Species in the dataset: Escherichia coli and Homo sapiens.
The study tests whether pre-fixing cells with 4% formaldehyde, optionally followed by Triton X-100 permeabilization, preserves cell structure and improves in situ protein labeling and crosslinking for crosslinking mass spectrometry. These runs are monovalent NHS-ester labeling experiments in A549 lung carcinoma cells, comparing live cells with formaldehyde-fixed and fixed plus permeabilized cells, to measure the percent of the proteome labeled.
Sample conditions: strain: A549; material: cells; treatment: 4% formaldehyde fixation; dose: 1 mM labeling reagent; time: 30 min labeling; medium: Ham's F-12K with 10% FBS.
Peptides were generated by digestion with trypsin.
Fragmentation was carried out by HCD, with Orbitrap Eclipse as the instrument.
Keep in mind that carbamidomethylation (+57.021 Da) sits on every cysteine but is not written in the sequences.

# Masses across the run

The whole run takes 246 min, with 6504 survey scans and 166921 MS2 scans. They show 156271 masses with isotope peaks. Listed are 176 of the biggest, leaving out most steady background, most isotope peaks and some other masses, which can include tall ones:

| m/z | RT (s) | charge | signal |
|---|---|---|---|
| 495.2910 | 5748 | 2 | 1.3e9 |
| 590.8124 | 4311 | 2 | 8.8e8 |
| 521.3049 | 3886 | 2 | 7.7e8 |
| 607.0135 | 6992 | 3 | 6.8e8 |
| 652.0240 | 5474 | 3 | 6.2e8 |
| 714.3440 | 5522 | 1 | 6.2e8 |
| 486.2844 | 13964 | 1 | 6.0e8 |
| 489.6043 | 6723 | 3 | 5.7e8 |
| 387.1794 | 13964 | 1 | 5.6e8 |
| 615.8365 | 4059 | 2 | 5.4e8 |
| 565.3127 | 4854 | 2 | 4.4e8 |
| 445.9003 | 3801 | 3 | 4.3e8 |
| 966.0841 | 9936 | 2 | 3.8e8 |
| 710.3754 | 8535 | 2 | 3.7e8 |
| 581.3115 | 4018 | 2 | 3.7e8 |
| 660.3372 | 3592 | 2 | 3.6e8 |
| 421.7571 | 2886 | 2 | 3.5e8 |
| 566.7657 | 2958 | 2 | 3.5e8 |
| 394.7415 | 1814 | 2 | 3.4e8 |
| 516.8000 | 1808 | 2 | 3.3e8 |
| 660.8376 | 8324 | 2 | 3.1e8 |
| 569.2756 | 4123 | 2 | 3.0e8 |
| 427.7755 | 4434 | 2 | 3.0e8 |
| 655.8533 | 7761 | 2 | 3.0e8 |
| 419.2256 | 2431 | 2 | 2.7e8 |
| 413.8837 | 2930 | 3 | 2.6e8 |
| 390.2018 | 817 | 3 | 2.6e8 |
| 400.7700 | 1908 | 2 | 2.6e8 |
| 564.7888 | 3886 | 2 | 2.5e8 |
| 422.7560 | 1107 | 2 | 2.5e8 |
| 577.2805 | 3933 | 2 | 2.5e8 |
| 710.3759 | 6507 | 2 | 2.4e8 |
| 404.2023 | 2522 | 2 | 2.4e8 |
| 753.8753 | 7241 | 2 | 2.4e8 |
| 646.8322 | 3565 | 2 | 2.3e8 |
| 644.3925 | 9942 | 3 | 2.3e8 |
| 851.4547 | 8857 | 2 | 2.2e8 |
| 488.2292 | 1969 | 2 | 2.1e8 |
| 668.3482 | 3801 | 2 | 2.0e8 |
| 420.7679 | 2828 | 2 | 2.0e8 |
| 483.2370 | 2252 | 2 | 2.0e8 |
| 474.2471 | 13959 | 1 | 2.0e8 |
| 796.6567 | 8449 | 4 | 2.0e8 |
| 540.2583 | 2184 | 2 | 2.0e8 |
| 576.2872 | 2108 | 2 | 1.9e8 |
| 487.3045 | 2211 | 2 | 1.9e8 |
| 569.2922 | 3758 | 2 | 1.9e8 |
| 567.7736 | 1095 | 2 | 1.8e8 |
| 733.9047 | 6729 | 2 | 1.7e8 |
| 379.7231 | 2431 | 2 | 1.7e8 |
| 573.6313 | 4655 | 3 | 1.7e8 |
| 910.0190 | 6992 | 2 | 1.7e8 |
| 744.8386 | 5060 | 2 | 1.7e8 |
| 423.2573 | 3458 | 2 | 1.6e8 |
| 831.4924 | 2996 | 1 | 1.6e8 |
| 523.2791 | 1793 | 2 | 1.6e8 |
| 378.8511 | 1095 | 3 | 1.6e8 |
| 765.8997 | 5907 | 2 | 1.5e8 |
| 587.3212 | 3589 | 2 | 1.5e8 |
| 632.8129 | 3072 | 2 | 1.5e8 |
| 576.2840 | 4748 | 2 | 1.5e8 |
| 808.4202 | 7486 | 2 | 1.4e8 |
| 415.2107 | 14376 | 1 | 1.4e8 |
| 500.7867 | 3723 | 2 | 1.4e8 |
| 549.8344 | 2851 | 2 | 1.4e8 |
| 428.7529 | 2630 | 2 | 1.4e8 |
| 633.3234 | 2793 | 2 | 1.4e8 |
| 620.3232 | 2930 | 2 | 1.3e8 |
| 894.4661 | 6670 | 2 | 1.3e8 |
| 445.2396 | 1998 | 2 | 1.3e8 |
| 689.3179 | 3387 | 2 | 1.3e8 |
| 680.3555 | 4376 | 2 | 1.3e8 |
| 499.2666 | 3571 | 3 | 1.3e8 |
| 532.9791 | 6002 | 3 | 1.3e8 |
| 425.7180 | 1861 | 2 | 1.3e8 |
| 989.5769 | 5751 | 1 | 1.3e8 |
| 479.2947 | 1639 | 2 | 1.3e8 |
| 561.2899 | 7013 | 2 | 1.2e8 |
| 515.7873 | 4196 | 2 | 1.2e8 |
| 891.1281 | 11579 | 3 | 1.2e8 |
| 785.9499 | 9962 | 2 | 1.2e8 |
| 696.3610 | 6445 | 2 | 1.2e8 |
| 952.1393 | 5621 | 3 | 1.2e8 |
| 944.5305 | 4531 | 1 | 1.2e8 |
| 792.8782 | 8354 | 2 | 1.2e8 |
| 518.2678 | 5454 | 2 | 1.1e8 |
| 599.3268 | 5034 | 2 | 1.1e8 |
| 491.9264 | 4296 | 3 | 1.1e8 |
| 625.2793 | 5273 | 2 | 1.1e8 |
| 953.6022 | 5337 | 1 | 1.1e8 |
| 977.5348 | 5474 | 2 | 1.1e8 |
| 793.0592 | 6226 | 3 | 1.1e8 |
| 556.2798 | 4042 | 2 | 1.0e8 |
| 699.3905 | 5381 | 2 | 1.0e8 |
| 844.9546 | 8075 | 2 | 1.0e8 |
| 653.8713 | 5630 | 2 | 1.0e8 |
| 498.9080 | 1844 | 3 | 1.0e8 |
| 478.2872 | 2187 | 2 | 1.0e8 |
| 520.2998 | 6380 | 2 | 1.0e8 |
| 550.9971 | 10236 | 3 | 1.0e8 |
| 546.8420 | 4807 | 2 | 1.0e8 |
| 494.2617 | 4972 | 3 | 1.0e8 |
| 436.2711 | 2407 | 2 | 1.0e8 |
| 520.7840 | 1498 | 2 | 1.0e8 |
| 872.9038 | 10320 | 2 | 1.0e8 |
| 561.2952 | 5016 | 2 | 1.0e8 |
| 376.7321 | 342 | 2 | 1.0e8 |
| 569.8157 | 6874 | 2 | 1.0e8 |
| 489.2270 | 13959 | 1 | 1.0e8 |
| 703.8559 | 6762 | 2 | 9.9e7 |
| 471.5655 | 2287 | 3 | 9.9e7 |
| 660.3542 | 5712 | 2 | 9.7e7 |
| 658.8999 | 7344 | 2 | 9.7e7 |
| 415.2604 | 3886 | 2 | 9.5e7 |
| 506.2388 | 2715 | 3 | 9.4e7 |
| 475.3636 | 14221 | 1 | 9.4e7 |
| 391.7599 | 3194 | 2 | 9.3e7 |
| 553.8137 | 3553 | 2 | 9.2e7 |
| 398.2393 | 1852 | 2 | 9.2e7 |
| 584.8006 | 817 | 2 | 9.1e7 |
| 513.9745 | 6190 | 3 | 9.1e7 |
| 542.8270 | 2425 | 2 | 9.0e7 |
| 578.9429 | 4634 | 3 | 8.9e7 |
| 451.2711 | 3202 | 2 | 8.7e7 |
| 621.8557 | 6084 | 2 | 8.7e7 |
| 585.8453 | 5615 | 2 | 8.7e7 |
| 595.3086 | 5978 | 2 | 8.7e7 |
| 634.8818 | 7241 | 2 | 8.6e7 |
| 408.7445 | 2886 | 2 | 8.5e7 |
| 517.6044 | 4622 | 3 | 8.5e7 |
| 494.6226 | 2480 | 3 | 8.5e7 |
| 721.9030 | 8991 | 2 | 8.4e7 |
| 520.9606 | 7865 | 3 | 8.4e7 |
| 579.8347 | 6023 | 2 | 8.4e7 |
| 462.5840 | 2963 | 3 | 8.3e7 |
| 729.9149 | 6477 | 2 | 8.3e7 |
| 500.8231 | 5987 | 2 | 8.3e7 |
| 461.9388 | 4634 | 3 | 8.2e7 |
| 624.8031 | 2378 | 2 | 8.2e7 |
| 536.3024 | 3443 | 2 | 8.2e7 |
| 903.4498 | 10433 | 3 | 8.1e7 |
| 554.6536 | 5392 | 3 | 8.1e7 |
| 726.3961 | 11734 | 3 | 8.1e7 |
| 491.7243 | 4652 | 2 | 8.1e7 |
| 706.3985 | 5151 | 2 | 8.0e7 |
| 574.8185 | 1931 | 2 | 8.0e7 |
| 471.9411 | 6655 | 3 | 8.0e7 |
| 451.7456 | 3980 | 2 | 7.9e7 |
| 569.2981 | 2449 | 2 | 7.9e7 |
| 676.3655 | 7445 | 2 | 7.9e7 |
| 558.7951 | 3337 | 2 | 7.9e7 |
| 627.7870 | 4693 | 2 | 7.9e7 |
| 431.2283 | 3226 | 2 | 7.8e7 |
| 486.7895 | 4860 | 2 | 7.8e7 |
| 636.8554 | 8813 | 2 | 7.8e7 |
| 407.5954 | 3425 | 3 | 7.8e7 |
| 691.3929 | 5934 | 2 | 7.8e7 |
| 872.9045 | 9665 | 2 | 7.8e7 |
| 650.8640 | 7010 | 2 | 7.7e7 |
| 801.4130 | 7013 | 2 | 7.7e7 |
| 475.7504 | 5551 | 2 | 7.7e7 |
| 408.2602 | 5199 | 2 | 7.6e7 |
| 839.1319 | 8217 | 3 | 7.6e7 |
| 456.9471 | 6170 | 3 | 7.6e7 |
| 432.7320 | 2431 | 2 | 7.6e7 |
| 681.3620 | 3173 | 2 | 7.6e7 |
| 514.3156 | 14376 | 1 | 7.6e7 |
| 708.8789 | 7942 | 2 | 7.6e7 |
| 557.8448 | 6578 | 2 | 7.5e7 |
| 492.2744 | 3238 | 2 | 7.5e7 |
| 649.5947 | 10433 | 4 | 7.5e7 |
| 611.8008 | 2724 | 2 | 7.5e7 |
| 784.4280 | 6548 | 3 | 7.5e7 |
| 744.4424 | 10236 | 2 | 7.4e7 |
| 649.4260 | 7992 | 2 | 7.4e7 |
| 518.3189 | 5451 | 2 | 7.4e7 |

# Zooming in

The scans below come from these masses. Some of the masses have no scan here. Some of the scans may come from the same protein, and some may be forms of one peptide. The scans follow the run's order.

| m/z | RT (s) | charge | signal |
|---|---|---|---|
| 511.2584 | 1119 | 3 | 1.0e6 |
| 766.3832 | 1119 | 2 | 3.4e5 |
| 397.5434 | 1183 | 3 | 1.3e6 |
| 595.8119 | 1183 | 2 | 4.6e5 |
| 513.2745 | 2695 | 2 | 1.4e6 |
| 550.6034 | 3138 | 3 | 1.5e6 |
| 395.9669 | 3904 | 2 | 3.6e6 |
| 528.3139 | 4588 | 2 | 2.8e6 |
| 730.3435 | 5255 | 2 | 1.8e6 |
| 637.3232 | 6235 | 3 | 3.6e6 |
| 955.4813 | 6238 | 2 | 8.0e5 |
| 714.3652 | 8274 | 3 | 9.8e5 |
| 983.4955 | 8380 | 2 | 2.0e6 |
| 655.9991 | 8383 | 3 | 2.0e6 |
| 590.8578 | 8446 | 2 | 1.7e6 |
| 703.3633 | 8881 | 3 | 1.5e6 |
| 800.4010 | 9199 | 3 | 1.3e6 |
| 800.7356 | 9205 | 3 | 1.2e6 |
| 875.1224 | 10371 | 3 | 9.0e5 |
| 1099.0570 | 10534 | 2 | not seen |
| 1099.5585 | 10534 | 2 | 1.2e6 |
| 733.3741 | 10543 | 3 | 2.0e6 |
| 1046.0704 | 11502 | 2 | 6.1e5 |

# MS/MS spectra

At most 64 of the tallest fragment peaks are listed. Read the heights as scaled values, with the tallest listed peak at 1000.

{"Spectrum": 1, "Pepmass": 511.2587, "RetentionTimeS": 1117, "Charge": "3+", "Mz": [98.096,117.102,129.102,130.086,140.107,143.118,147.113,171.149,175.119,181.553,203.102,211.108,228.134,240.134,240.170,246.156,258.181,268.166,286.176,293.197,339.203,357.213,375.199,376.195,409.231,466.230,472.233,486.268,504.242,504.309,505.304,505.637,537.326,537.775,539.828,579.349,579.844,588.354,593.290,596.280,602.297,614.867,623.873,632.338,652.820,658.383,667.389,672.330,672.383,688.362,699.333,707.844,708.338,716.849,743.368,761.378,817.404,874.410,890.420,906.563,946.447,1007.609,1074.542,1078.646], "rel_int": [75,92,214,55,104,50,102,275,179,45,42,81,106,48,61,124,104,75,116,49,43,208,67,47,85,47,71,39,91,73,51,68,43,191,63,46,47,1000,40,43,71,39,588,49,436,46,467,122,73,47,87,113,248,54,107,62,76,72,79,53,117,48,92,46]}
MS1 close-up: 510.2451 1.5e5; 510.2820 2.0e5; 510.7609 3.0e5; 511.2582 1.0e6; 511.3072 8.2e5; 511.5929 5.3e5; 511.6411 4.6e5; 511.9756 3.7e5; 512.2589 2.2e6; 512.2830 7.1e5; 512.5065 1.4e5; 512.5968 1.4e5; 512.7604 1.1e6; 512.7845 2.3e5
Fragment matches: {"175.119": "y1 +R", "246.156": "y2 +A", "375.199": "y3 +E", "504.242": "y4 +E", "632.338": "y5 +K", "761.378": "y6 +E", "890.420": "y7 +E", "1074.542": "y8 +K(+56.03)", "537.775": "y8 2+", "602.297": "y9 2+ +E", "652.820": "y10 2+ +T", "716.849": "y11 2+ +Q", "228.134": "b2 +VQ", "743.368": "y6-H2O", "593.290": "y9-H2O 2+", "707.844": "y11-H2O 2+", "708.338": "y11-NH3 2+", "211.108": "b2-NH3"}
Candidate peptides:
  VQTEK(+56.03)EEKEEAR (80%)
  VQTEKEEK(+56.03)EEAR (10%)
Positional isomers that this scan does not fully resolve.

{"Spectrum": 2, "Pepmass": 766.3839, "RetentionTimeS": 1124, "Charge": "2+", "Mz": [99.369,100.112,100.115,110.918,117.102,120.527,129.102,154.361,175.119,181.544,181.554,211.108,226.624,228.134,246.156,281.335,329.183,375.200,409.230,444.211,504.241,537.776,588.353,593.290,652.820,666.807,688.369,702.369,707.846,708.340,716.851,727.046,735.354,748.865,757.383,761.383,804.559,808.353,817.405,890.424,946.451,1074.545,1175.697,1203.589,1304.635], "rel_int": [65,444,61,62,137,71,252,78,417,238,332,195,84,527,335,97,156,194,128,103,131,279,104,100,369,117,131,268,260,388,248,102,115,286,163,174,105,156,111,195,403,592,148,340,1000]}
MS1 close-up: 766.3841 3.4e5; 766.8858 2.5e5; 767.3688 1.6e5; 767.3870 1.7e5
Fragment matches: {"175.119": "y1 +R", "246.156": "y2 +A", "375.200": "y3 +E", "504.241": "y4 +E", "688.369": "y5 +K(+56.03)", "817.405": "y6 +E", "946.451": "y7 +E", "1074.545": "y8 +K", "537.776": "y8 2+", "1203.589": "y9 +E", "1304.635": "y10 +T", "652.820": "y10 2+", "716.851": "y11 2+ +Q", "228.134": "b2 +VQ", "329.183": "b3 +T", "593.290": "y9-H2O 2+", "707.846": "y11-H2O 2+", "708.340": "y11-NH3 2+", "211.108": "b2-NH3", "757.383": "p-H2O 2+"}
Candidate peptides:
  VQTEKEEK(+56.03)EEAR (85%)

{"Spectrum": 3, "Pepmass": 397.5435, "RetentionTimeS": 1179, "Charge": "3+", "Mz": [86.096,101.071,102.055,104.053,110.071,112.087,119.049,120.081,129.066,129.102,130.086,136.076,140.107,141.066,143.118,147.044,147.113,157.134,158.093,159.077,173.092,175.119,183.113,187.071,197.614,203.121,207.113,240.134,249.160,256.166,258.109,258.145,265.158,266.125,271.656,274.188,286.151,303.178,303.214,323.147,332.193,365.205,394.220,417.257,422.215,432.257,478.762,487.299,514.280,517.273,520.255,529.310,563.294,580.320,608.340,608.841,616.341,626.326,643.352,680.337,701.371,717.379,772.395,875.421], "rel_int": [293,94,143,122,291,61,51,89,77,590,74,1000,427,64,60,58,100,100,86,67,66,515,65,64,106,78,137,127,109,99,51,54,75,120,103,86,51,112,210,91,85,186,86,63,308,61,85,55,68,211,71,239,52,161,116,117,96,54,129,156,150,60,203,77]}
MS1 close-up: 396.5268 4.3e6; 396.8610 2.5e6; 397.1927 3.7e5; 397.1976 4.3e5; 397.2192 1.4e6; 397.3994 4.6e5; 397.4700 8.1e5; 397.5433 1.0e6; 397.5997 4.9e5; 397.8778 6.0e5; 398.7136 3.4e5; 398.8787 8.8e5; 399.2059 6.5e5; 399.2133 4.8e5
Fragment matches: {"175.119": "y1 +R", "303.214": "y2 +K", "432.257": "y3 +E", "529.310": "y4 +P", "265.158": "y4 2+", "643.352": "y5 +N", "772.395": "y6 +E", "478.762": "y7 2+ +K(+56.03)", "514.280": "y8 2+ +A", "158.093": "y1-NH3", "626.326": "y5-NH3", "266.125": "b4-NH3 2+", "323.147": "b5-NH3 2+", "207.113": "a2", "102.055": "immonium E", "112.087": "immonium R-NH3", "136.076": "immonium Y"}
Candidate peptides:
  YAK(+56.03)ENPEKR (90%)

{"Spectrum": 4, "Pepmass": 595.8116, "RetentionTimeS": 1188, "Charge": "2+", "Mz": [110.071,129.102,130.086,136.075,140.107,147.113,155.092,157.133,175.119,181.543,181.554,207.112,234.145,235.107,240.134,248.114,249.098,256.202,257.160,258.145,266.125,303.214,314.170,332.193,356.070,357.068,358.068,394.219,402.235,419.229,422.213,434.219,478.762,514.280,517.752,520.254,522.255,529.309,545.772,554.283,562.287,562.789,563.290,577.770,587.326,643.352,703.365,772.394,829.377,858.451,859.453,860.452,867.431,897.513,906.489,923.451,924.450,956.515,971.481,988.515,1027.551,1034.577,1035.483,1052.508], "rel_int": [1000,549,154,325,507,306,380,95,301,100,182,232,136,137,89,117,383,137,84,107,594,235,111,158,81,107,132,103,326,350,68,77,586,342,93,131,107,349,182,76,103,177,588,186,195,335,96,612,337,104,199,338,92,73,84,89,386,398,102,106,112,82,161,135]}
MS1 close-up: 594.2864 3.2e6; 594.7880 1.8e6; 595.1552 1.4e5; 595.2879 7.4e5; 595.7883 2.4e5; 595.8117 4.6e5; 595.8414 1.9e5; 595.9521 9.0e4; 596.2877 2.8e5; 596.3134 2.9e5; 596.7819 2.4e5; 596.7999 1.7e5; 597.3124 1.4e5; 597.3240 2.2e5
The same neutral mass as scan 3, in a different charge state and at about the same time. Recurring here: that scan's y1, y2, y4, y5, y6, y7 2+ and y8 2+.
Fragment matches: {"175.119": "y1 +R", "303.214": "y2 +K", "529.309": "y4 +PE", "643.352": "y5 +N", "772.394": "y6 +E", "956.515": "y7 +K(+56.03)", "478.762": "y7 2+", "1027.551": "y8 +A", "514.280": "y8 2+", "235.107": "b2 +YA", "419.229": "b3 +K(+56.03)", "266.125": "b4-NH3 2+", "207.112": "a2", "136.075": "immonium Y"}
Candidate peptides:
  YAK(+56.03)ENPEKR (90%)

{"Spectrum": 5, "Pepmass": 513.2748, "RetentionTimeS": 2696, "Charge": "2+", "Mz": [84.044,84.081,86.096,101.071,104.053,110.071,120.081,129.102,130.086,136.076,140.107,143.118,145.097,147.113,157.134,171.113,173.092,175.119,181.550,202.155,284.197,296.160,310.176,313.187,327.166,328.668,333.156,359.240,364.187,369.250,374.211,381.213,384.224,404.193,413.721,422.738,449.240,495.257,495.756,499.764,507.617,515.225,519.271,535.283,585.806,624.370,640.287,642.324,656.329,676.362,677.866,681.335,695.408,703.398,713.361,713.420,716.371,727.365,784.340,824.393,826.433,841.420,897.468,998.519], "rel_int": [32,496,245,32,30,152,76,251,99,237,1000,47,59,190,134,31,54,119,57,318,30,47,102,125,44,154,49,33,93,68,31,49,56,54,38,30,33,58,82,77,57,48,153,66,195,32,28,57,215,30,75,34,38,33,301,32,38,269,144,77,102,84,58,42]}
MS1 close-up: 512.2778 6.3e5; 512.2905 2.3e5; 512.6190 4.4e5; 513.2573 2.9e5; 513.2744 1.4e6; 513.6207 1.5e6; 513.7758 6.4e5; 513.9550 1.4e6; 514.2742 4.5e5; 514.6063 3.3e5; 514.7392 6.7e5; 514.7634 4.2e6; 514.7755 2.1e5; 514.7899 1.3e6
Fragment matches: {"147.113": "y1 +K", "310.176": "y2 +Y", "381.213": "y3 +A", "495.257": "y4 +N", "642.324": "y5 +F", "713.361": "y6 +A", "841.420": "y7 +Q", "313.187": "b2 +K(+56.03)Q", "384.224": "b3 +A", "716.371": "b6 +FNA", "129.102": "y1-H2O", "130.086": "y1-NH3", "364.187": "y3-NH3", "824.393": "y7-NH3", "296.160": "b2-NH3", "157.134": "a1", "333.156": "int AFN", "404.193": "int AFNA", "84.044": "immonium Q-NH3", "84.081": "immonium K-NH3", "101.071": "immonium Q", "120.081": "immonium F", "136.076": "immonium Y"}
Candidate peptides:
  K(+56.03)QAFNAYK (90%)

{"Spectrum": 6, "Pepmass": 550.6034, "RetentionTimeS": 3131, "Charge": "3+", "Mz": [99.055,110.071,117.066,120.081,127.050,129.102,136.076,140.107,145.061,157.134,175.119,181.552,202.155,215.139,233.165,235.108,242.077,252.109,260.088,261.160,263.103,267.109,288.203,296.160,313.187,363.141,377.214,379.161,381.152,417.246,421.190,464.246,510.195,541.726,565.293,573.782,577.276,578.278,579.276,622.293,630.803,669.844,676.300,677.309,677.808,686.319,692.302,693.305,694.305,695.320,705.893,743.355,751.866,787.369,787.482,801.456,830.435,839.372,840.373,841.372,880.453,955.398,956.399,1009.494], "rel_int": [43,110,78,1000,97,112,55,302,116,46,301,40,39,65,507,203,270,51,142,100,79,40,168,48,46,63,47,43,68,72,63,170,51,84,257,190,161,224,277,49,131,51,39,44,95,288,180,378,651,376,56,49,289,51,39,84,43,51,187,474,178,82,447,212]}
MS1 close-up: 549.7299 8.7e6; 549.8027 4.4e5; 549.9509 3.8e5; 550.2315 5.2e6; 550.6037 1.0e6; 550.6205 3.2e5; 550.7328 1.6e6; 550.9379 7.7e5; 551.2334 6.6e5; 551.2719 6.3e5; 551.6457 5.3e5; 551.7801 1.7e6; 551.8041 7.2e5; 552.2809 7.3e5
Fragment matches: {"175.119": "y1 +R", "377.214": "y3 +TT", "464.246": "y4 +S", "565.293": "y5 +T", "880.453": "y7 +K(+56.03)M", "1009.494": "y8 +E", "573.782": "y9 2+ +H", "630.803": "y10 2+ +N", "695.320": "y11 2+ +E", "751.866": "y12 2+ +L", "261.160": "b2 +FL", "622.293": "y10-NH3 2+", "686.319": "y11-H2O 2+", "743.355": "y12-NH3 2+", "233.165": "a2", "252.109": "int NH", "267.109": "int HE", "363.141": "int ENH-H2O", "381.152": "int ENH", "510.195": "int ENHE", "110.071": "immonium H", "120.081": "immonium F"}
Candidate peptides:
  FLENHEK(+56.03)MTSTTR (80%)

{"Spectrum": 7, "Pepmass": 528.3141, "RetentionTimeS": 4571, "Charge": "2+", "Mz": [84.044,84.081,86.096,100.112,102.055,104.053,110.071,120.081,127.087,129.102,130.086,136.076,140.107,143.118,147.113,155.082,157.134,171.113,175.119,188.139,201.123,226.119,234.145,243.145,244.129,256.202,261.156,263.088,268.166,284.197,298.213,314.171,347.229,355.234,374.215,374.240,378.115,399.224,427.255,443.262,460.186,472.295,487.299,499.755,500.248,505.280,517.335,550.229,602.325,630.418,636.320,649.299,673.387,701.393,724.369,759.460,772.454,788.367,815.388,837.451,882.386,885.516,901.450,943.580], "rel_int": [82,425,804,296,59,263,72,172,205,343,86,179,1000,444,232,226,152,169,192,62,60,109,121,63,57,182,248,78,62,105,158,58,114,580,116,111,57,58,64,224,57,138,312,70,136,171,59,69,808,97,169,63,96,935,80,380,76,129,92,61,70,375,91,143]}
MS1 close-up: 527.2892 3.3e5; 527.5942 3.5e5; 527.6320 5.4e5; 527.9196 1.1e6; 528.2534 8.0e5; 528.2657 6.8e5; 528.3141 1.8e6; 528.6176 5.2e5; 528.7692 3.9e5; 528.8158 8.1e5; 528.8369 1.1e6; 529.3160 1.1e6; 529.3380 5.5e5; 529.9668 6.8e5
Fragment matches: {"175.119": "y1 +R", "374.215": "y3 +AQ", "487.299": "y4 +L", "602.325": "y5 +D", "701.393": "y6 +V", "885.516": "y7 +K(+56.03)", "443.262": "y7 2+", "171.113": "b2 +GL", "355.234": "b3 +K(+56.03)", "143.118": "a2", "399.224": "int K(+56.03)VD", "84.044": "immonium Q-NH3", "86.096": "immonium L/I"}
Candidate peptides:
  GLK(+56.03)VDLAQR (90%)

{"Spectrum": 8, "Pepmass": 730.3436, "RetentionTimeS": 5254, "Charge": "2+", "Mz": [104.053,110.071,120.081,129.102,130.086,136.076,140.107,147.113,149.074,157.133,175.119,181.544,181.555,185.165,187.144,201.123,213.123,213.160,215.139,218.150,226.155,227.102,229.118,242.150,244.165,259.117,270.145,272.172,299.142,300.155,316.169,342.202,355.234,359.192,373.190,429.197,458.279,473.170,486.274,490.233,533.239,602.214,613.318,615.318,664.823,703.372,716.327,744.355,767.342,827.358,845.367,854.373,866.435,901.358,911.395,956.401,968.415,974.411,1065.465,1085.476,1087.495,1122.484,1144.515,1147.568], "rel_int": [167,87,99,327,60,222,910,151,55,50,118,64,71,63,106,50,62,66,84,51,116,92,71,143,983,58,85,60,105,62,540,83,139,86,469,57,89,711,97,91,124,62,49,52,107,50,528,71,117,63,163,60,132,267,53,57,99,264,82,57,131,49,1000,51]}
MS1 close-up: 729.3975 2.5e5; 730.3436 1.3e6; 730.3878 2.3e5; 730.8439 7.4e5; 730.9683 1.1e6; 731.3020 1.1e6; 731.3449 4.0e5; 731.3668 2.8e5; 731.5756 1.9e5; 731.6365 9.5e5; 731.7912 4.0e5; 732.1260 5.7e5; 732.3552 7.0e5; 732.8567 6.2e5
Fragment matches: {"147.113": "y1 +K", "244.165": "y2 +P", "359.192": "y3 +D", "490.233": "y4 +M", "716.327": "y6 +PE", "845.367": "y7 +E", "974.411": "y8 +E", "1087.495": "y9 +L", "1144.515": "y10 +G", "664.823": "y11 2+ +K(+56.03)", "316.169": "b2 +MK(+56.03)", "373.190": "b3 +G", "486.274": "b4 +L", "615.318": "b5 +E", "744.355": "b6 +E", "129.102": "y1-H2O", "130.086": "y1-NH3", "226.155": "y2-H2O", "827.358": "y7-H2O", "956.401": "y8-H2O", "299.142": "b2-NH3", "458.279": "a4", "227.102": "int EP", "242.150": "int K(+56.03)G", "300.155": "int GLE", "355.234": "int K(+56.03)GL", "429.197": "int GLEE", "473.170": "int PEMD", "104.053": "immonium M"}
Candidate peptides:
  MK(+56.03)GLEEPEMDPK (90%)

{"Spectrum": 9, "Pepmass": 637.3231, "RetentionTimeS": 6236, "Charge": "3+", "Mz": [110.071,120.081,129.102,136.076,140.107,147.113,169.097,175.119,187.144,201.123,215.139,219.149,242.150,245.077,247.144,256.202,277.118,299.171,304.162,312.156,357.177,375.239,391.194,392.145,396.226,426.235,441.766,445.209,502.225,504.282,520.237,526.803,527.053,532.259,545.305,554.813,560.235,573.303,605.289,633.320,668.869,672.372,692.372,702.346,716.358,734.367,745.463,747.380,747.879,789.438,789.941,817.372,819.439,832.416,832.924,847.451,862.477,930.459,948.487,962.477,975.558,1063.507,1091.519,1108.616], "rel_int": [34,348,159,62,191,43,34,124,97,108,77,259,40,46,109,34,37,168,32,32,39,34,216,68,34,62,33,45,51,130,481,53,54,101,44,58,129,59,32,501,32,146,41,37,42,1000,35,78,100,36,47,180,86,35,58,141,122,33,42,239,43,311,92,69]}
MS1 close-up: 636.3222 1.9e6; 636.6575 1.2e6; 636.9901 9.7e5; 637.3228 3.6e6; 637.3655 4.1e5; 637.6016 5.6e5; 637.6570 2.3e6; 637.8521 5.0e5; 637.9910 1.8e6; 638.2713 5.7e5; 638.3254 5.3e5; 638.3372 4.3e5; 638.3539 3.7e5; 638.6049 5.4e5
Fragment matches: {"175.119": "y1 +R", "304.162": "y2 +E", "391.194": "y3 +S", "520.237": "y4 +E", "633.320": "y5 +L", "734.367": "y6 +T", "847.451": "y7 +I", "962.477": "y8 +D", "1091.519": "y9 +E", "832.416": "y14 2+", "247.144": "b2 +FV", "375.239": "b3 +K", "504.282": "b4 +E", "672.372": "b6 +PA", "819.439": "b7 +F", "948.487": "b8 +E", "1063.507": "b9 +D", "532.259": "b9 2+", "502.225": "y4-H2O", "716.358": "y6-H2O", "219.149": "a2", "169.097": "int PA", "187.144": "int IT-CO", "215.139": "int IT", "245.077": "int ED", "277.118": "int FE", "392.145": "int FED", "426.235": "int KEPA", "445.209": "int EPAF", "560.235": "int PAFED", "120.081": "immonium F", "832.924": "y14 2+ M+1"}
Candidate peptides:
  FVKEPAFEDITLESER (99%)

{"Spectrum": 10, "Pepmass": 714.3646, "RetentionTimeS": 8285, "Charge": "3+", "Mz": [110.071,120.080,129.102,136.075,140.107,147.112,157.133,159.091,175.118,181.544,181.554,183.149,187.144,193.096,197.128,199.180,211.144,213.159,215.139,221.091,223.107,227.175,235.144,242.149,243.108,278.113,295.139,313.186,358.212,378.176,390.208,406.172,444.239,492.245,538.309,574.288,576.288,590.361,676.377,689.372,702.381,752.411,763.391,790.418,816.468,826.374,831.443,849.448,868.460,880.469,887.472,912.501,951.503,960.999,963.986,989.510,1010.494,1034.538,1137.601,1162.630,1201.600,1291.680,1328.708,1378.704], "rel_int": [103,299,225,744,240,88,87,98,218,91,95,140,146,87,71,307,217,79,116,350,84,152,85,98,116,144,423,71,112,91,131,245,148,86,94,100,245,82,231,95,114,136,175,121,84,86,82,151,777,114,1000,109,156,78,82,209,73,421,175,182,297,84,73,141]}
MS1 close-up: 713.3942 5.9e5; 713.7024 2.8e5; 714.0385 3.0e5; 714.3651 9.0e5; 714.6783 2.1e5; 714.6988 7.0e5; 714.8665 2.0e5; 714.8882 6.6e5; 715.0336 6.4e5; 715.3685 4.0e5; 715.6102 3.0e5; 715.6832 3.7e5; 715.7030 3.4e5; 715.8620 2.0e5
Fragment matches: {"175.118": "y1 +R", "390.208": "y4 +SGA", "576.288": "y5 +W", "689.372": "y6 +L", "790.418": "y7 +T", "887.472": "y8 +P", "444.239": "y8 2+", "1034.538": "y9 +F", "1162.630": "y10 +K", "1291.680": "y11 +E", "1378.704": "y12 +S", "868.460": "y15 2+ +PLF", "960.999": "y17 2+ +GQ", "989.510": "y18 2+ +G", "221.091": "b2 +YG", "278.113": "b3 +G", "406.172": "b4 +Q", "193.096": "a2", "378.176": "a4", "183.149": "int PL-CO", "187.144": "int TL-CO", "197.128": "int TL-H2O", "211.144": "int PL", "215.139": "int TL", "243.108": "int GGQ", "358.212": "int PLF", "492.245": "int FSEK", "574.288": "int PLFSE", "702.381": "int PLFSEK", "120.080": "immonium F", "136.075": "immonium Y", "159.091": "immonium W"}
Candidate peptides:
  YGGQPLFSEKFPTLWSGAR (99%)

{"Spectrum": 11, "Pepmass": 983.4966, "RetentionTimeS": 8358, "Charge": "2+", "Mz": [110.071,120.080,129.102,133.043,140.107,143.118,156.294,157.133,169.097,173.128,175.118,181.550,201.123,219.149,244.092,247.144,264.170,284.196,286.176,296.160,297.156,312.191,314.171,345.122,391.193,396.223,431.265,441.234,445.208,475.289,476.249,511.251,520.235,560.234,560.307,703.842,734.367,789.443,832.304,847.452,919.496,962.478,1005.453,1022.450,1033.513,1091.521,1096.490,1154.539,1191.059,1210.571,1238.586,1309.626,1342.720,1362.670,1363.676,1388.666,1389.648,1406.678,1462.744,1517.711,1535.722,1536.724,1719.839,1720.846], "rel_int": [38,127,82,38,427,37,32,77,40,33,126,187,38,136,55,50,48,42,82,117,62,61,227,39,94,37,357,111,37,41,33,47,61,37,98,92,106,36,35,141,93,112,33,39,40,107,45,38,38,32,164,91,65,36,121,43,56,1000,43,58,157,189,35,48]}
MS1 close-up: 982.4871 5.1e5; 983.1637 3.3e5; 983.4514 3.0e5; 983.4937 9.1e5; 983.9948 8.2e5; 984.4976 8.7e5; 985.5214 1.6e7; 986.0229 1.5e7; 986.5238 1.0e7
Against scan 9, the neutral mass is about 56.03 Da heavier. Recurring here: that scan's b2, y1, y3, y4, y6, y7, y8 and y9. Moved by the same mass: scan 9's b3 to 431.265, b4 to 560.307.
Fragment matches: {"175.118": "y1 +R", "391.193": "y3 +SE", "520.235": "y4 +E", "734.367": "y6 +TL", "847.452": "y7 +I", "962.478": "y8 +D", "1091.521": "y9 +E", "1238.586": "y10 +F", "1309.626": "y11 +A", "1406.678": "y12 +P", "703.842": "y12 2+", "1535.722": "y13 +E", "1719.839": "y14 +K(+56.03)", "247.144": "b2 +FV", "431.265": "b3 +K(+56.03)", "560.307": "b4 +E", "1388.666": "y12-H2O", "1389.648": "y12-NH3", "1517.711": "y13-H2O", "219.149": "a2", "169.097": "int PA", "284.196": "int VK(+56.03)", "286.176": "int K(+56.03)E-CO", "296.160": "int K(+56.03)E-H2O", "314.171": "int K(+56.03)E", "445.208": "int EPAF", "560.234": "int PAFED", "120.080": "immonium F", "1536.724": "y13 M+1", "1720.846": "y14 M+1"}
Candidate peptides:
  FVK(+56.03)EPAFEDITLESER (90%)

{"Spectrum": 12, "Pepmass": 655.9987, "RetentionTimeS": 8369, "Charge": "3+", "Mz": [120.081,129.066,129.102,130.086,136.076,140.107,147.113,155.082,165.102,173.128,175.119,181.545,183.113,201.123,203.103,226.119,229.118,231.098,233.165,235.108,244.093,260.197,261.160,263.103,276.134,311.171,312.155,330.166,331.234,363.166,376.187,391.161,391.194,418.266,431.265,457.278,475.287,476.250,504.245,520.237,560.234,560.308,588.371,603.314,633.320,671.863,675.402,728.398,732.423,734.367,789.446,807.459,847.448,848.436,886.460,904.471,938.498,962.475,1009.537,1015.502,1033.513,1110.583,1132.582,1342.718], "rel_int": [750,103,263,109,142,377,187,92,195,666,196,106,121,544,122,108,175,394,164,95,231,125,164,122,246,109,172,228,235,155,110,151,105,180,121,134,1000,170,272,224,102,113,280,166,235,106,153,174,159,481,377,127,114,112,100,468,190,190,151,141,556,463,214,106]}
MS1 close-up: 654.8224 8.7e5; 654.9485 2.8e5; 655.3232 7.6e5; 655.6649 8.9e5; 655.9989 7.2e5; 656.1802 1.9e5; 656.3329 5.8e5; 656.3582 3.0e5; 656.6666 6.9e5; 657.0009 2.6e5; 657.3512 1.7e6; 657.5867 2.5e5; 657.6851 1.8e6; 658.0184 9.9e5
The same neutral mass as scan 11, at another charge and at about the same time. Recurring here: that scan's b3, b4, y1, y3, y4, y6, y7 and y8.
Fragment matches: {"175.119": "y1 +R", "391.194": "y3 +SE", "520.237": "y4 +E", "633.320": "y5 +L", "734.367": "y6 +T", "847.448": "y7 +I", "962.475": "y8 +D", "431.265": "b3 +FVK(+56.03)", "560.308": "b4 +E", "728.398": "b6 +PA", "120.081": "immonium F"}
Candidate peptides:
  FVK(+56.03)EPAFEDITLESER (90%)

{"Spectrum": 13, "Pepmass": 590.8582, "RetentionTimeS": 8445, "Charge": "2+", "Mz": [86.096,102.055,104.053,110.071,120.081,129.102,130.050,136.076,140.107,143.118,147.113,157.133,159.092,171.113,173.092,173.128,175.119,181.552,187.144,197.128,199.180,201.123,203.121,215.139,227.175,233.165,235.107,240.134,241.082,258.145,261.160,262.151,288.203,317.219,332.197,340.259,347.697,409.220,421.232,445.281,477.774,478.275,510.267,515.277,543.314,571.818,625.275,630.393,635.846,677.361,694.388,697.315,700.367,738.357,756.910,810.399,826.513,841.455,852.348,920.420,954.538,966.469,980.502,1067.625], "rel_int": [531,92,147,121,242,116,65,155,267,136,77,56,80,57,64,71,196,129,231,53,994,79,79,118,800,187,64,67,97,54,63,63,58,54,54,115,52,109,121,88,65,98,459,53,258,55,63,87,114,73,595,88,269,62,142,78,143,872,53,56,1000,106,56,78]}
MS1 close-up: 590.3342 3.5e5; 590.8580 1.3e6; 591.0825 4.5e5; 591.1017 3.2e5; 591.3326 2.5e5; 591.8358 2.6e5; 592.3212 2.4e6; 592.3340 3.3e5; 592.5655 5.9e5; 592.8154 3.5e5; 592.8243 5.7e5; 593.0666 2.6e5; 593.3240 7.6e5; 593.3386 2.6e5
Fragment matches: {"175.119": "y1 +R", "262.151": "y2 +S", "409.220": "y3 +F", "510.267": "y4 +T", "694.388": "y5 +K(+56.03)", "347.697": "y5 2+", "841.455": "y6 +F", "421.232": "y6 2+", "954.538": "y7 +L", "477.774": "y7 2+", "1067.625": "y8 +L", "227.175": "b2 +LL", "340.259": "b3 +L", "677.361": "y5-NH3", "199.180": "a2", "233.165": "int LF-CO", "235.107": "int FS", "261.160": "int LF", "332.197": "int FK(+56.03)", "445.281": "int LFK(+56.03)", "86.096": "immonium L/I", "120.081": "immonium F"}
Candidate peptides:
  LLLFK(+56.03)TFSR (90%)

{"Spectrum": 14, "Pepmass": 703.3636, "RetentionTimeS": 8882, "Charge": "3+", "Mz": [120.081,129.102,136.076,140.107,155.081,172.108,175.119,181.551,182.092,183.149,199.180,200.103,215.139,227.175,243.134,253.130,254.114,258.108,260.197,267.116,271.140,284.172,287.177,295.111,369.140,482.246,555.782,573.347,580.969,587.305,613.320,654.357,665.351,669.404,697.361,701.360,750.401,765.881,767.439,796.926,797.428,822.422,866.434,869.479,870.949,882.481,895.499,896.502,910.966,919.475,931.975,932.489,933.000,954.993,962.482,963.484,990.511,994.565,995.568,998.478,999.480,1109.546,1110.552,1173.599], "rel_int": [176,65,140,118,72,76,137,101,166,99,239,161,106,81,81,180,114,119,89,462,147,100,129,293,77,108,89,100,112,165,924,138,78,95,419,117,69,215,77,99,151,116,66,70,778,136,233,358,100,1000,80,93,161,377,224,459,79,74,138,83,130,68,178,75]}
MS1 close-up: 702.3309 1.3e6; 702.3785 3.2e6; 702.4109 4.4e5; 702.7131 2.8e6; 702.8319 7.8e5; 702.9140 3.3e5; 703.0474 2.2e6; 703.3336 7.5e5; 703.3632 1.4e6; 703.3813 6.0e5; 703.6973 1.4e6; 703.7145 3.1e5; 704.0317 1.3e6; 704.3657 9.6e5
Fragment matches: {"175.119": "y1 +R", "573.347": "y4 +IRE", "287.177": "y4 2+", "1173.599": "y9", "587.305": "y9 2+", "701.360": "y11 2+ +LD", "765.881": "y12 2+ +E", "822.422": "y13 2+ +I", "870.949": "y14 2+ +P", "919.475": "y15 2+ +P", "613.320": "y15 3+", "954.993": "y16 2+ +A", "990.511": "y17 2+ +A", "200.103": "b2 +QA", "271.140": "b3 +A", "910.966": "y15-NH3 2+", "182.092": "b2-H2O", "253.130": "b3-H2O", "254.114": "b3-NH3", "172.108": "a2", "697.361": "p-H2O 3+", "215.139": "int IE-CO", "243.134": "int IE", "665.351": "int PPIELD"}
Candidate peptides:
  QAAPPIELDAVWEDIRER (99%)
Probable second peptide in the scan: LIQEQEQELVGALAADLHK (3+, m/z 702.38): b2 227.175, y2 284.172, y6 654.357, y7 767.439, y9 895.499, y10 994.565, b8 998.478

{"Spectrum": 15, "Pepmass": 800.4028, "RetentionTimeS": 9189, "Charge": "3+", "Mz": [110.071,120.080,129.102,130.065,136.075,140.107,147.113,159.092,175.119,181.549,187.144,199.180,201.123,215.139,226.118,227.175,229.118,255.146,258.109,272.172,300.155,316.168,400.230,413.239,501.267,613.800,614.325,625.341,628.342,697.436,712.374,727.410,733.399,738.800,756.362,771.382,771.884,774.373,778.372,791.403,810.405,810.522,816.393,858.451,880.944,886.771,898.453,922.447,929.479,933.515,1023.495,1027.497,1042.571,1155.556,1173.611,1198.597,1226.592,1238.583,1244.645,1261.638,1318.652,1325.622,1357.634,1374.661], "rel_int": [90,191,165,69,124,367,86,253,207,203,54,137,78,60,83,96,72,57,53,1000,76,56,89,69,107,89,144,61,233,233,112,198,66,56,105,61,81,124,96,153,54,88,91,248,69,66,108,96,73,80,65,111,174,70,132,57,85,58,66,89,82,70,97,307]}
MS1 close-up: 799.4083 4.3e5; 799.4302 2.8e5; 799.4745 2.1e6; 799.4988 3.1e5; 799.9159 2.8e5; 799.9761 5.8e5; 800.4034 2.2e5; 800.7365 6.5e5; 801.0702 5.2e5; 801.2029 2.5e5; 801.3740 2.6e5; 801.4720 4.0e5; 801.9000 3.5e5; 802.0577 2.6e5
Fragment matches: {"175.119": "y1 +R", "272.172": "y2 +P", "614.325": "y5 +IND", "727.410": "y6 +I", "858.451": "y7 +M", "1042.571": "y8 +K(+56.03)", "1173.611": "y9 +M", "1244.645": "y10 +A", "625.341": "b6", "712.374": "b7 +S", "898.453": "b8 +W", "1027.497": "b9 +E", "1155.556": "b10 +Q", "1226.592": "b11 +A", "613.800": "b11 2+", "1357.634": "b12 +M", "771.382": "b13 2+ +K(+56.03)", "255.146": "y2-NH3", "120.080": "b2-NH3 2+", "1198.597": "a11", "199.180": "int II-CO", "227.175": "int II", "258.109": "int EQ", "316.168": "int MK(+56.03)", "159.092": "immonium W", "771.884": "b13 2+ M+1"}
Candidate peptides:
  RVPSNASWEQAMK(+56.03)MIINDPR (90%)

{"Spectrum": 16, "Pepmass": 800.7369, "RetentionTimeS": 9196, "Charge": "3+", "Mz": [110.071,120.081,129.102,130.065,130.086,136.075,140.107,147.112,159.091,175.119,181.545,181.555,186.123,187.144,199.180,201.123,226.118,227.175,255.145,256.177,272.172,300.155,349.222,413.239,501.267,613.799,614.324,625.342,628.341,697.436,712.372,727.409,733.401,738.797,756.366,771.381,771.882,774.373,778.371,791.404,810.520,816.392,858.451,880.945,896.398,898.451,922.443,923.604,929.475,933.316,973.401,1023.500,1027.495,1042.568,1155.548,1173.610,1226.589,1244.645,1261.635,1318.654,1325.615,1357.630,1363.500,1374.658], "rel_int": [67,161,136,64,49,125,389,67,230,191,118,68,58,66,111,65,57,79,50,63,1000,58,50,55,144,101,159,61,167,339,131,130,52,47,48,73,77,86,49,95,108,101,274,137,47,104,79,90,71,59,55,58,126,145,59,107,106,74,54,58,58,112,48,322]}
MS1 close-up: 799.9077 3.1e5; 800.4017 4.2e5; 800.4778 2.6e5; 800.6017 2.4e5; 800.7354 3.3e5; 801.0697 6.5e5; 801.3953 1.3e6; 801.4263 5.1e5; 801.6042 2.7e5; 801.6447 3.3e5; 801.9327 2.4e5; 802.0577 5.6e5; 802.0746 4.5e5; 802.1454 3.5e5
Fragment matches: {"175.119": "y1 +R", "272.172": "y2 +P", "614.324": "y5 +IND", "727.409": "y6 +I", "858.451": "y7 +M", "1042.568": "y8 +K(+56.03)", "1173.610": "y9 +M", "1244.645": "y10 +A", "256.177": "b2 +RV", "625.342": "b6", "712.372": "b7 +S", "898.451": "b8 +W", "1027.495": "b9 +E", "1155.548": "b10 +Q", "1226.589": "b11 +A", "613.799": "b11 2+", "1357.630": "b12 +M", "771.381": "b13 2+ +K(+56.03)", "255.145": "y2-NH3", "120.081": "b2-NH3 2+", "199.180": "int II-CO", "227.175": "int II", "159.091": "immonium W", "771.882": "b13 2+ M+1"}
Candidate peptides:
  RVPSNASWEQAMK(+56.03)MIINDPR as its M+1 isotope (90%)

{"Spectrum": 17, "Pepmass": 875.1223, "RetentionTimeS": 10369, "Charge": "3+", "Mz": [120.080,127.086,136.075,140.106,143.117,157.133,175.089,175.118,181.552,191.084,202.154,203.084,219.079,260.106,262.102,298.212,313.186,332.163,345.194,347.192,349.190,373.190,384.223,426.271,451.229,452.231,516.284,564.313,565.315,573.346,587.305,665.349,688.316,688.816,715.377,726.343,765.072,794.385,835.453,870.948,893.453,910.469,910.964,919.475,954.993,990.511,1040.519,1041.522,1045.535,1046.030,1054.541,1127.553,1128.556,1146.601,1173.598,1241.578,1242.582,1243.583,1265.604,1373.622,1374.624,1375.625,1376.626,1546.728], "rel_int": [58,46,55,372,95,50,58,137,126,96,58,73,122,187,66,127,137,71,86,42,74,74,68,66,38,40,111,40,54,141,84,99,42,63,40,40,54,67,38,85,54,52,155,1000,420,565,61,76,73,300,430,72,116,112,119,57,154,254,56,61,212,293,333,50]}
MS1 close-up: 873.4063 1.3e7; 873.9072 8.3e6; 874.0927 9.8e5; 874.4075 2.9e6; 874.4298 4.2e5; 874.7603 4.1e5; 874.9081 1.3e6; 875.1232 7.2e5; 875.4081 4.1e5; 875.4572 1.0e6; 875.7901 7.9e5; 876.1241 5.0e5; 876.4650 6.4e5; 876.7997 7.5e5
Fragment matches: {"175.118": "y1 +R", "573.346": "y4 +IRE", "1173.598": "y9", "587.305": "y9 2+", "870.948": "y14 2+", "919.475": "y15 2+ +P", "954.993": "y16 2+ +A", "990.511": "y17 2+ +A", "1054.541": "y18 2+ +Q", "1146.601": "y19 2+ +K(+56.03)", "219.079": "b2 +SM", "332.163": "b3 +L", "516.284": "b4 +K(+56.03)", "715.377": "b6 +QA", "910.469": "y15-H2O 2+", "910.964": "y15-NH3 2+", "1045.535": "y18-H2O 2+", "1046.030": "y18-NH3 2+", "349.190": "b6-H2O 2+", "191.084": "a2", "298.212": "int LK(+56.03)", "313.186": "int K(+56.03)Q", "384.223": "int K(+56.03)QA", "426.271": "int LK(+56.03)Q", "665.349": "int PPIELD"}
Candidate peptides:
  SMLK(+56.03)QAAPPIELDAVWEDIRER (40%)

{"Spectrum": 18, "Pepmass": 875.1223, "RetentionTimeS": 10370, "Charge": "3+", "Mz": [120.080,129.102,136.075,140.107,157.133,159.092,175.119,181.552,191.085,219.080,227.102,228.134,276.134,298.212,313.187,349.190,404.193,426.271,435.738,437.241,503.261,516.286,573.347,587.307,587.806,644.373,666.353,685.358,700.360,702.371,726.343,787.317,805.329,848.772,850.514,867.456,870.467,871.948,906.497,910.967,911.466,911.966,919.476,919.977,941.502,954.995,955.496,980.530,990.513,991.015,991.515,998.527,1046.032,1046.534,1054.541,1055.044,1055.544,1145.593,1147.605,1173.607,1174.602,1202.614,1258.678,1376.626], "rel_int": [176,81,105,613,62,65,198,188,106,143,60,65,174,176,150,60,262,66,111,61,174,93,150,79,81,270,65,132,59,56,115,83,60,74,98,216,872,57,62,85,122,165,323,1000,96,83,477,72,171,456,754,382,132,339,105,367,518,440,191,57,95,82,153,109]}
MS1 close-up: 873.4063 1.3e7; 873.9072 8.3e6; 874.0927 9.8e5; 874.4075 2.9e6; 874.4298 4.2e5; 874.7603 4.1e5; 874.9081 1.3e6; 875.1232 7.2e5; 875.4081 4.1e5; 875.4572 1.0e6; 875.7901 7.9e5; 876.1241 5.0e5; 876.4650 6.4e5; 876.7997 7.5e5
Fragment matches: {"175.119": "y1 +R", "573.347": "y4 +IRE", "1173.607": "y9", "587.307": "y9 2+", "919.476": "y15 2+", "954.995": "y16 2+ +A", "990.513": "y17 2+ +A", "1054.541": "y18 2+ +Q", "219.080": "b2 +SM", "516.286": "b4 +LK(+56.03)", "980.530": "b9", "910.967": "y15-NH3 2+", "1046.032": "y18-NH3 2+", "349.190": "b6-H2O 2+", "191.085": "a2", "159.092": "immonium W", "587.806": "y9 2+ M+1", "911.466": "y15-NH3 2+ M+1", "911.966": "y15-NH3 2+ M+2"}
Candidate peptides:
  SMLK(+56.03)QAAPPIELDAVWEDIRER (40%)

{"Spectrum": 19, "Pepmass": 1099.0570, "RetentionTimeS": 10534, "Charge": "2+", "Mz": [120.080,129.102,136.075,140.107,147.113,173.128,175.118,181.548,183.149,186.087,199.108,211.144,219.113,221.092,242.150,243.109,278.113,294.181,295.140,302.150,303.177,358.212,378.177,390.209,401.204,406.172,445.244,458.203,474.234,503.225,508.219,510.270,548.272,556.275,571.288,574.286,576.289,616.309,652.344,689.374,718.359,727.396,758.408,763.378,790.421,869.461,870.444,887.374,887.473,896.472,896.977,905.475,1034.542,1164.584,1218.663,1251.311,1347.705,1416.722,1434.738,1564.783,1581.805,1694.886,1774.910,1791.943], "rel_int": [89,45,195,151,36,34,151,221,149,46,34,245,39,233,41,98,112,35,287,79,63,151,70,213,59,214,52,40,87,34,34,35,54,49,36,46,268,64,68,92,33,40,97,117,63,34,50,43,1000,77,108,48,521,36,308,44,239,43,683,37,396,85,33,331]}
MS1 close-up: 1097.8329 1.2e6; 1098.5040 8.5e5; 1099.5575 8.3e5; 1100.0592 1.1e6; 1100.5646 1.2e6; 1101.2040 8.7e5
Compared with scan 10, this peptide measures about 56.03 Da heavier. Shared peaks include scan 10's b4, y1, y4, y5, y6, y7, y8 and y9. Moved by the same mass, divided by the ion's charge: that scan's y10 to 1218.663, y11 to 1347.705, y12 to 1434.738, y15 2+ to 896.472.
Fragment matches: {"175.118": "y1 +R", "303.177": "y3 +GA", "390.209": "y4 +S", "576.289": "y5 +W", "689.374": "y6 +L", "790.421": "y7 +T", "887.473": "y8 +P", "1034.542": "y9 +F", "1218.663": "y10 +K(+56.03)", "1347.705": "y11 +E", "1434.738": "y12 +S", "1581.805": "y13 +F", "1694.886": "y14 +L", "1791.943": "y15 +P", "896.472": "y15 2+", "221.092": "b2 +YG", "278.113": "b3 +G", "406.172": "b4 +Q", "503.225": "b5 +P", "616.309": "b6 +L", "763.378": "b7 +F", "869.461": "y8-H2O", "870.444": "y8-NH3", "1416.722": "y12-H2O", "1564.783": "y13-NH3", "1774.910": "y15-NH3", "378.177": "a4", "183.149": "int PL-CO", "186.087": "int GQ", "199.108": "int PT", "211.144": "int PL", "243.109": "int GGQ", "358.212": "int PLF", "401.204": "int SEK(+56.03)", "445.244": "int PLFS", "548.272": "int FSEK(+56.03)", "574.286": "int PLFSE", "758.408": "int PLFSEK(+56.03)", "120.080": "immonium F", "136.075": "immonium Y", "896.977": "y15 2+ M+1"}
Candidate peptides:
  YGGQPLFSEK(+56.03)FPTLWSGAR (90%)

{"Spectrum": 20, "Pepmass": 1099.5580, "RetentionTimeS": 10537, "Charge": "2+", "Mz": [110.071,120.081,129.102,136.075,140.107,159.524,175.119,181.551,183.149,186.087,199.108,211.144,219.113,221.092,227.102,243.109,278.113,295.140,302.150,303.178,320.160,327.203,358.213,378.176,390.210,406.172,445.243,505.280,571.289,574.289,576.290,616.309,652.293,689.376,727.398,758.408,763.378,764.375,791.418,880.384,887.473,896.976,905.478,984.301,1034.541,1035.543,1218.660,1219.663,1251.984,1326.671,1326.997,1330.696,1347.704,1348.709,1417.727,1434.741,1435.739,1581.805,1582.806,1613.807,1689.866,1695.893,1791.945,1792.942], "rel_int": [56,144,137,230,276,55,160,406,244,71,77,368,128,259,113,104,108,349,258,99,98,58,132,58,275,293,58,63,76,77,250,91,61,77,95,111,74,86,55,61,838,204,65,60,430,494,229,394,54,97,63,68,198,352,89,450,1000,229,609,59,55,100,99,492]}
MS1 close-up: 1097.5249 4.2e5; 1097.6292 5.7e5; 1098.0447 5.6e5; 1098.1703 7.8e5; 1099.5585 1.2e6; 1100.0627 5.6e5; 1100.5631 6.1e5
Fragment matches: {"175.119": "y1 +R", "303.178": "y3 +GA", "390.210": "y4 +S", "576.290": "y5 +W", "689.376": "y6 +L", "887.473": "y8 +PT", "1034.541": "y9 +F", "1218.660": "y10 +K(+56.03)", "1347.704": "y11 +E", "1434.741": "y12 +S", "1581.805": "y13 +F", "1791.945": "y15 +PL", "221.092": "b2 +YG", "278.113": "b3 +G", "406.172": "b4 +Q", "616.309": "b6 +PL", "763.378": "b7 +F", "378.176": "a4", "243.109": "int GGQ", "358.213": "int PLF", "445.243": "int PLFS", "574.289": "int PLFSE", "758.408": "int PLFSEK(+56.03)", "120.081": "immonium F", "136.075": "immonium Y", "764.375": "b7 M+1", "1035.543": "y9 M+1", "1219.663": "y10 M+1", "1348.709": "y11 M+1", "1435.739": "y12 M+1", "1582.806": "y13 M+1", "1792.942": "y15 M+1"}
Candidate peptides:
  YGGQPLFSEK(+56.03)FPTLWSGAR as its M+1 isotope (90%)

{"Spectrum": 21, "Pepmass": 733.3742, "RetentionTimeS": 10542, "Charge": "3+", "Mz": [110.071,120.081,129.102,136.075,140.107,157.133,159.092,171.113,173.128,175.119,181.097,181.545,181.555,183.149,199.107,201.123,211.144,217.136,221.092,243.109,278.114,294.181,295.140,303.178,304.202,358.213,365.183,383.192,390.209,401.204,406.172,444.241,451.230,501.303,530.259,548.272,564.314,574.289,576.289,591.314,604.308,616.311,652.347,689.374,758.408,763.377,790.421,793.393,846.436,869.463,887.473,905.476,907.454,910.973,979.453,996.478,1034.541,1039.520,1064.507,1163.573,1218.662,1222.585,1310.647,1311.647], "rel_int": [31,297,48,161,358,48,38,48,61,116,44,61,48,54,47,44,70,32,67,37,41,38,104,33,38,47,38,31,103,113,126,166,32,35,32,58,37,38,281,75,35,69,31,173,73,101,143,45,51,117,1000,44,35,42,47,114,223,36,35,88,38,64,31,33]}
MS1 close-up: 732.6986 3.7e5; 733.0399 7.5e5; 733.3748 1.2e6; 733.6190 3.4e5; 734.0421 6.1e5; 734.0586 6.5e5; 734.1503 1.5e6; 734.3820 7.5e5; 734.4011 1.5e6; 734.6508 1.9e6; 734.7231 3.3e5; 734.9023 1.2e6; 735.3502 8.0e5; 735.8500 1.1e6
Fragment matches: {"175.119": "y1 +R", "303.178": "y3 +GA", "390.209": "y4 +S", "576.289": "y5 +W", "689.374": "y6 +L", "790.421": "y7 +T", "887.473": "y8 +P", "444.241": "y8 2+", "1034.541": "y9 +F", "1218.662": "y10 +K(+56.03)", "221.092": "b2 +YG", "278.114": "b3 +G", "406.172": "b4 +Q", "616.311": "b6 +PL", "763.377": "b7 +F", "979.453": "b9 +SE", "1163.573": "b10 +K(+56.03)", "1310.647": "b11 +F", "869.463": "y8-H2O", "171.113": "int PT-CO", "181.097": "int PT-H2O", "183.149": "int PL-CO", "199.107": "int PT", "211.144": "int PL", "243.109": "int GGQ", "358.213": "int PLF", "383.192": "int SEK(+56.03)-H2O", "401.204": "int SEK(+56.03)", "548.272": "int FSEK(+56.03)", "574.289": "int PLFSE", "758.408": "int PLFSEK(+56.03)", "120.081": "immonium F", "136.075": "immonium Y", "159.092": "immonium W", "1311.647": "b11 M+1"}
Candidate peptides:
  YGGQPLFSEK(+56.03)FPTLWSGAR as its M+1 isotope (90%)

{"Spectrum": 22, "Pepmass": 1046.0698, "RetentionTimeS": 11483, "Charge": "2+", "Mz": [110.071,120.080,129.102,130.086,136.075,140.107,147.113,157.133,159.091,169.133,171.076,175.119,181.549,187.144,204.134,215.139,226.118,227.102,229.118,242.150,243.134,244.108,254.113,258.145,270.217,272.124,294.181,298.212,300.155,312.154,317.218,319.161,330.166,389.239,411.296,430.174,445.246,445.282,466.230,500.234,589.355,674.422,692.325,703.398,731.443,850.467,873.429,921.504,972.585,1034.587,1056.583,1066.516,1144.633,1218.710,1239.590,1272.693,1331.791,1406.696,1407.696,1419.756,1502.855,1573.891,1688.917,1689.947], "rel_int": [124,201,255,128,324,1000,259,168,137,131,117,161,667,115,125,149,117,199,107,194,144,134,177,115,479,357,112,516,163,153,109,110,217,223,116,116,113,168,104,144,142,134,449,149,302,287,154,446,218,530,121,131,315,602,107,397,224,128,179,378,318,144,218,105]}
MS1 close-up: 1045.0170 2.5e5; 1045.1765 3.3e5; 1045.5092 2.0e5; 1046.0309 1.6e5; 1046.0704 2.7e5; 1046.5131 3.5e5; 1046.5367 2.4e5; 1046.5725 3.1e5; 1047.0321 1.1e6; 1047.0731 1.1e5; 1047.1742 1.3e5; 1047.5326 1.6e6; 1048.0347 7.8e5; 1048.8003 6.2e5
Fragment matches: {"147.113": "y1 +K", "389.239": "y3 +LE", "589.355": "y5 +SL", "703.398": "y6 +N", "850.467": "y7 +F", "921.504": "y8 +A", "1034.587": "y9 +L", "1218.710": "y10 +K(+56.03)", "1331.791": "y11 +I", "1502.855": "y13 +GN", "1573.891": "y14 +A", "1688.917": "y15 +D", "873.429": "b9", "129.102": "y1-H2O", "130.086": "y1-NH3", "258.145": "y2-H2O", "171.076": "b2-H2O", "272.124": "b3-H2O", "500.234": "b5-H2O", "300.155": "int LDA", "312.154": "int TLD-H2O", "330.166": "int TLD", "411.296": "int IK(+56.03)L", "120.080": "immonium F"}
Candidate peptides:
  STTLDAGNIK(+56.03)LAFNSLLEK (90%)

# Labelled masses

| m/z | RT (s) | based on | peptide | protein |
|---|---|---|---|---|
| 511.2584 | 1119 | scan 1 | VQTEK(+56.03)EEKEEAR (site uncertain) | PRPF40A |
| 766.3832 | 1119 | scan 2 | VQTEKEEK(+56.03)EEAR | PRPF40A |
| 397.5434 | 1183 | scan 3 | YAK(+56.03)ENPEKR | HNRNPUL2 |
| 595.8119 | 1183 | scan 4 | YAK(+56.03)ENPEKR | HNRNPUL2 |
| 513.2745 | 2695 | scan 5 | K(+56.03)QAFNAYK | PRPF40A (or a close relative) |
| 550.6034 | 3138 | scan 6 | FLENHEK(+56.03)MTSTTR (uncertain) | PRPF40A, if the peptide is right |
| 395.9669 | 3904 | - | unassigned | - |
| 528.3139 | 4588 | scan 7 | GLK(+56.03)VDLAQR | HNRNPUL2 |
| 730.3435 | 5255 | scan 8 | MK(+56.03)GLEEPEMDPK | HNRNPUL2 |
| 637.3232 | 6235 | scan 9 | FVKEPAFEDITLESER | PRPF40A |
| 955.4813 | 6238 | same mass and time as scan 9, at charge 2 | FVKEPAFEDITLESER | PRPF40A |
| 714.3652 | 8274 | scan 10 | YGGQPLFSEKFPTLWSGAR | HNRNPUL2 |
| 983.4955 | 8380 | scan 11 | FVK(+56.03)EPAFEDITLESER | PRPF40A |
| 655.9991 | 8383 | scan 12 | FVK(+56.03)EPAFEDITLESER | PRPF40A |
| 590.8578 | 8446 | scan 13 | LLLFK(+56.03)TFSR | HNRNPUL2 |
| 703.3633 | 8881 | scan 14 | QAAPPIELDAVWEDIRER | PRPF40A |
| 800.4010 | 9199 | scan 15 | RVPSNASWEQAMK(+56.03)MIINDPR | PRPF40A |
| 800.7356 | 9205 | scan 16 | RVPSNASWEQAMK(+56.03)MIINDPR as its M+1 isotope | PRPF40A |
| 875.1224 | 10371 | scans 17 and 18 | SMLK(+56.03)QAAPPIELDAVWEDIRER (only a guess) | PRPF40A, if the peptide is right |
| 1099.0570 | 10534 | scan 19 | YGGQPLFSEK(+56.03)FPTLWSGAR | HNRNPUL2 |
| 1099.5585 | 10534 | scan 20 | YGGQPLFSEK(+56.03)FPTLWSGAR as its M+1 isotope | HNRNPUL2 |
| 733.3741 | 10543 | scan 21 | YGGQPLFSEK(+56.03)FPTLWSGAR as its M+1 isotope | HNRNPUL2 |
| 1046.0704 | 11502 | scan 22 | STTLDAGNIK(+56.03)LAFNSLLEK | PRPF40A |

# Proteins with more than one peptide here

- Scans 1, 2, 5, 9, 11, 12, 14, 15, 16 and 22: 6 peptides of Pre-mRNA-processing factor 40 homolog A (PRPF40A, O75400). These scans cover residues 408-427, 438-457, 709-727 and 756-789 of its 957 residues. 1 of the peptides could also come from a close relative. Scans 6, 17 and 18 may belong here too.
- Scans 3, 4, 7, 8, 10, 13, 19, 20 and 21: 5 peptides of Heterogeneous nuclear ribonucleoprotein U-like protein 2 (HNRNPUL2, Q1KMD3). These scans cover residues 24-32, 264-282, 472-480, 495-506 and 549-557 of its 747 residues.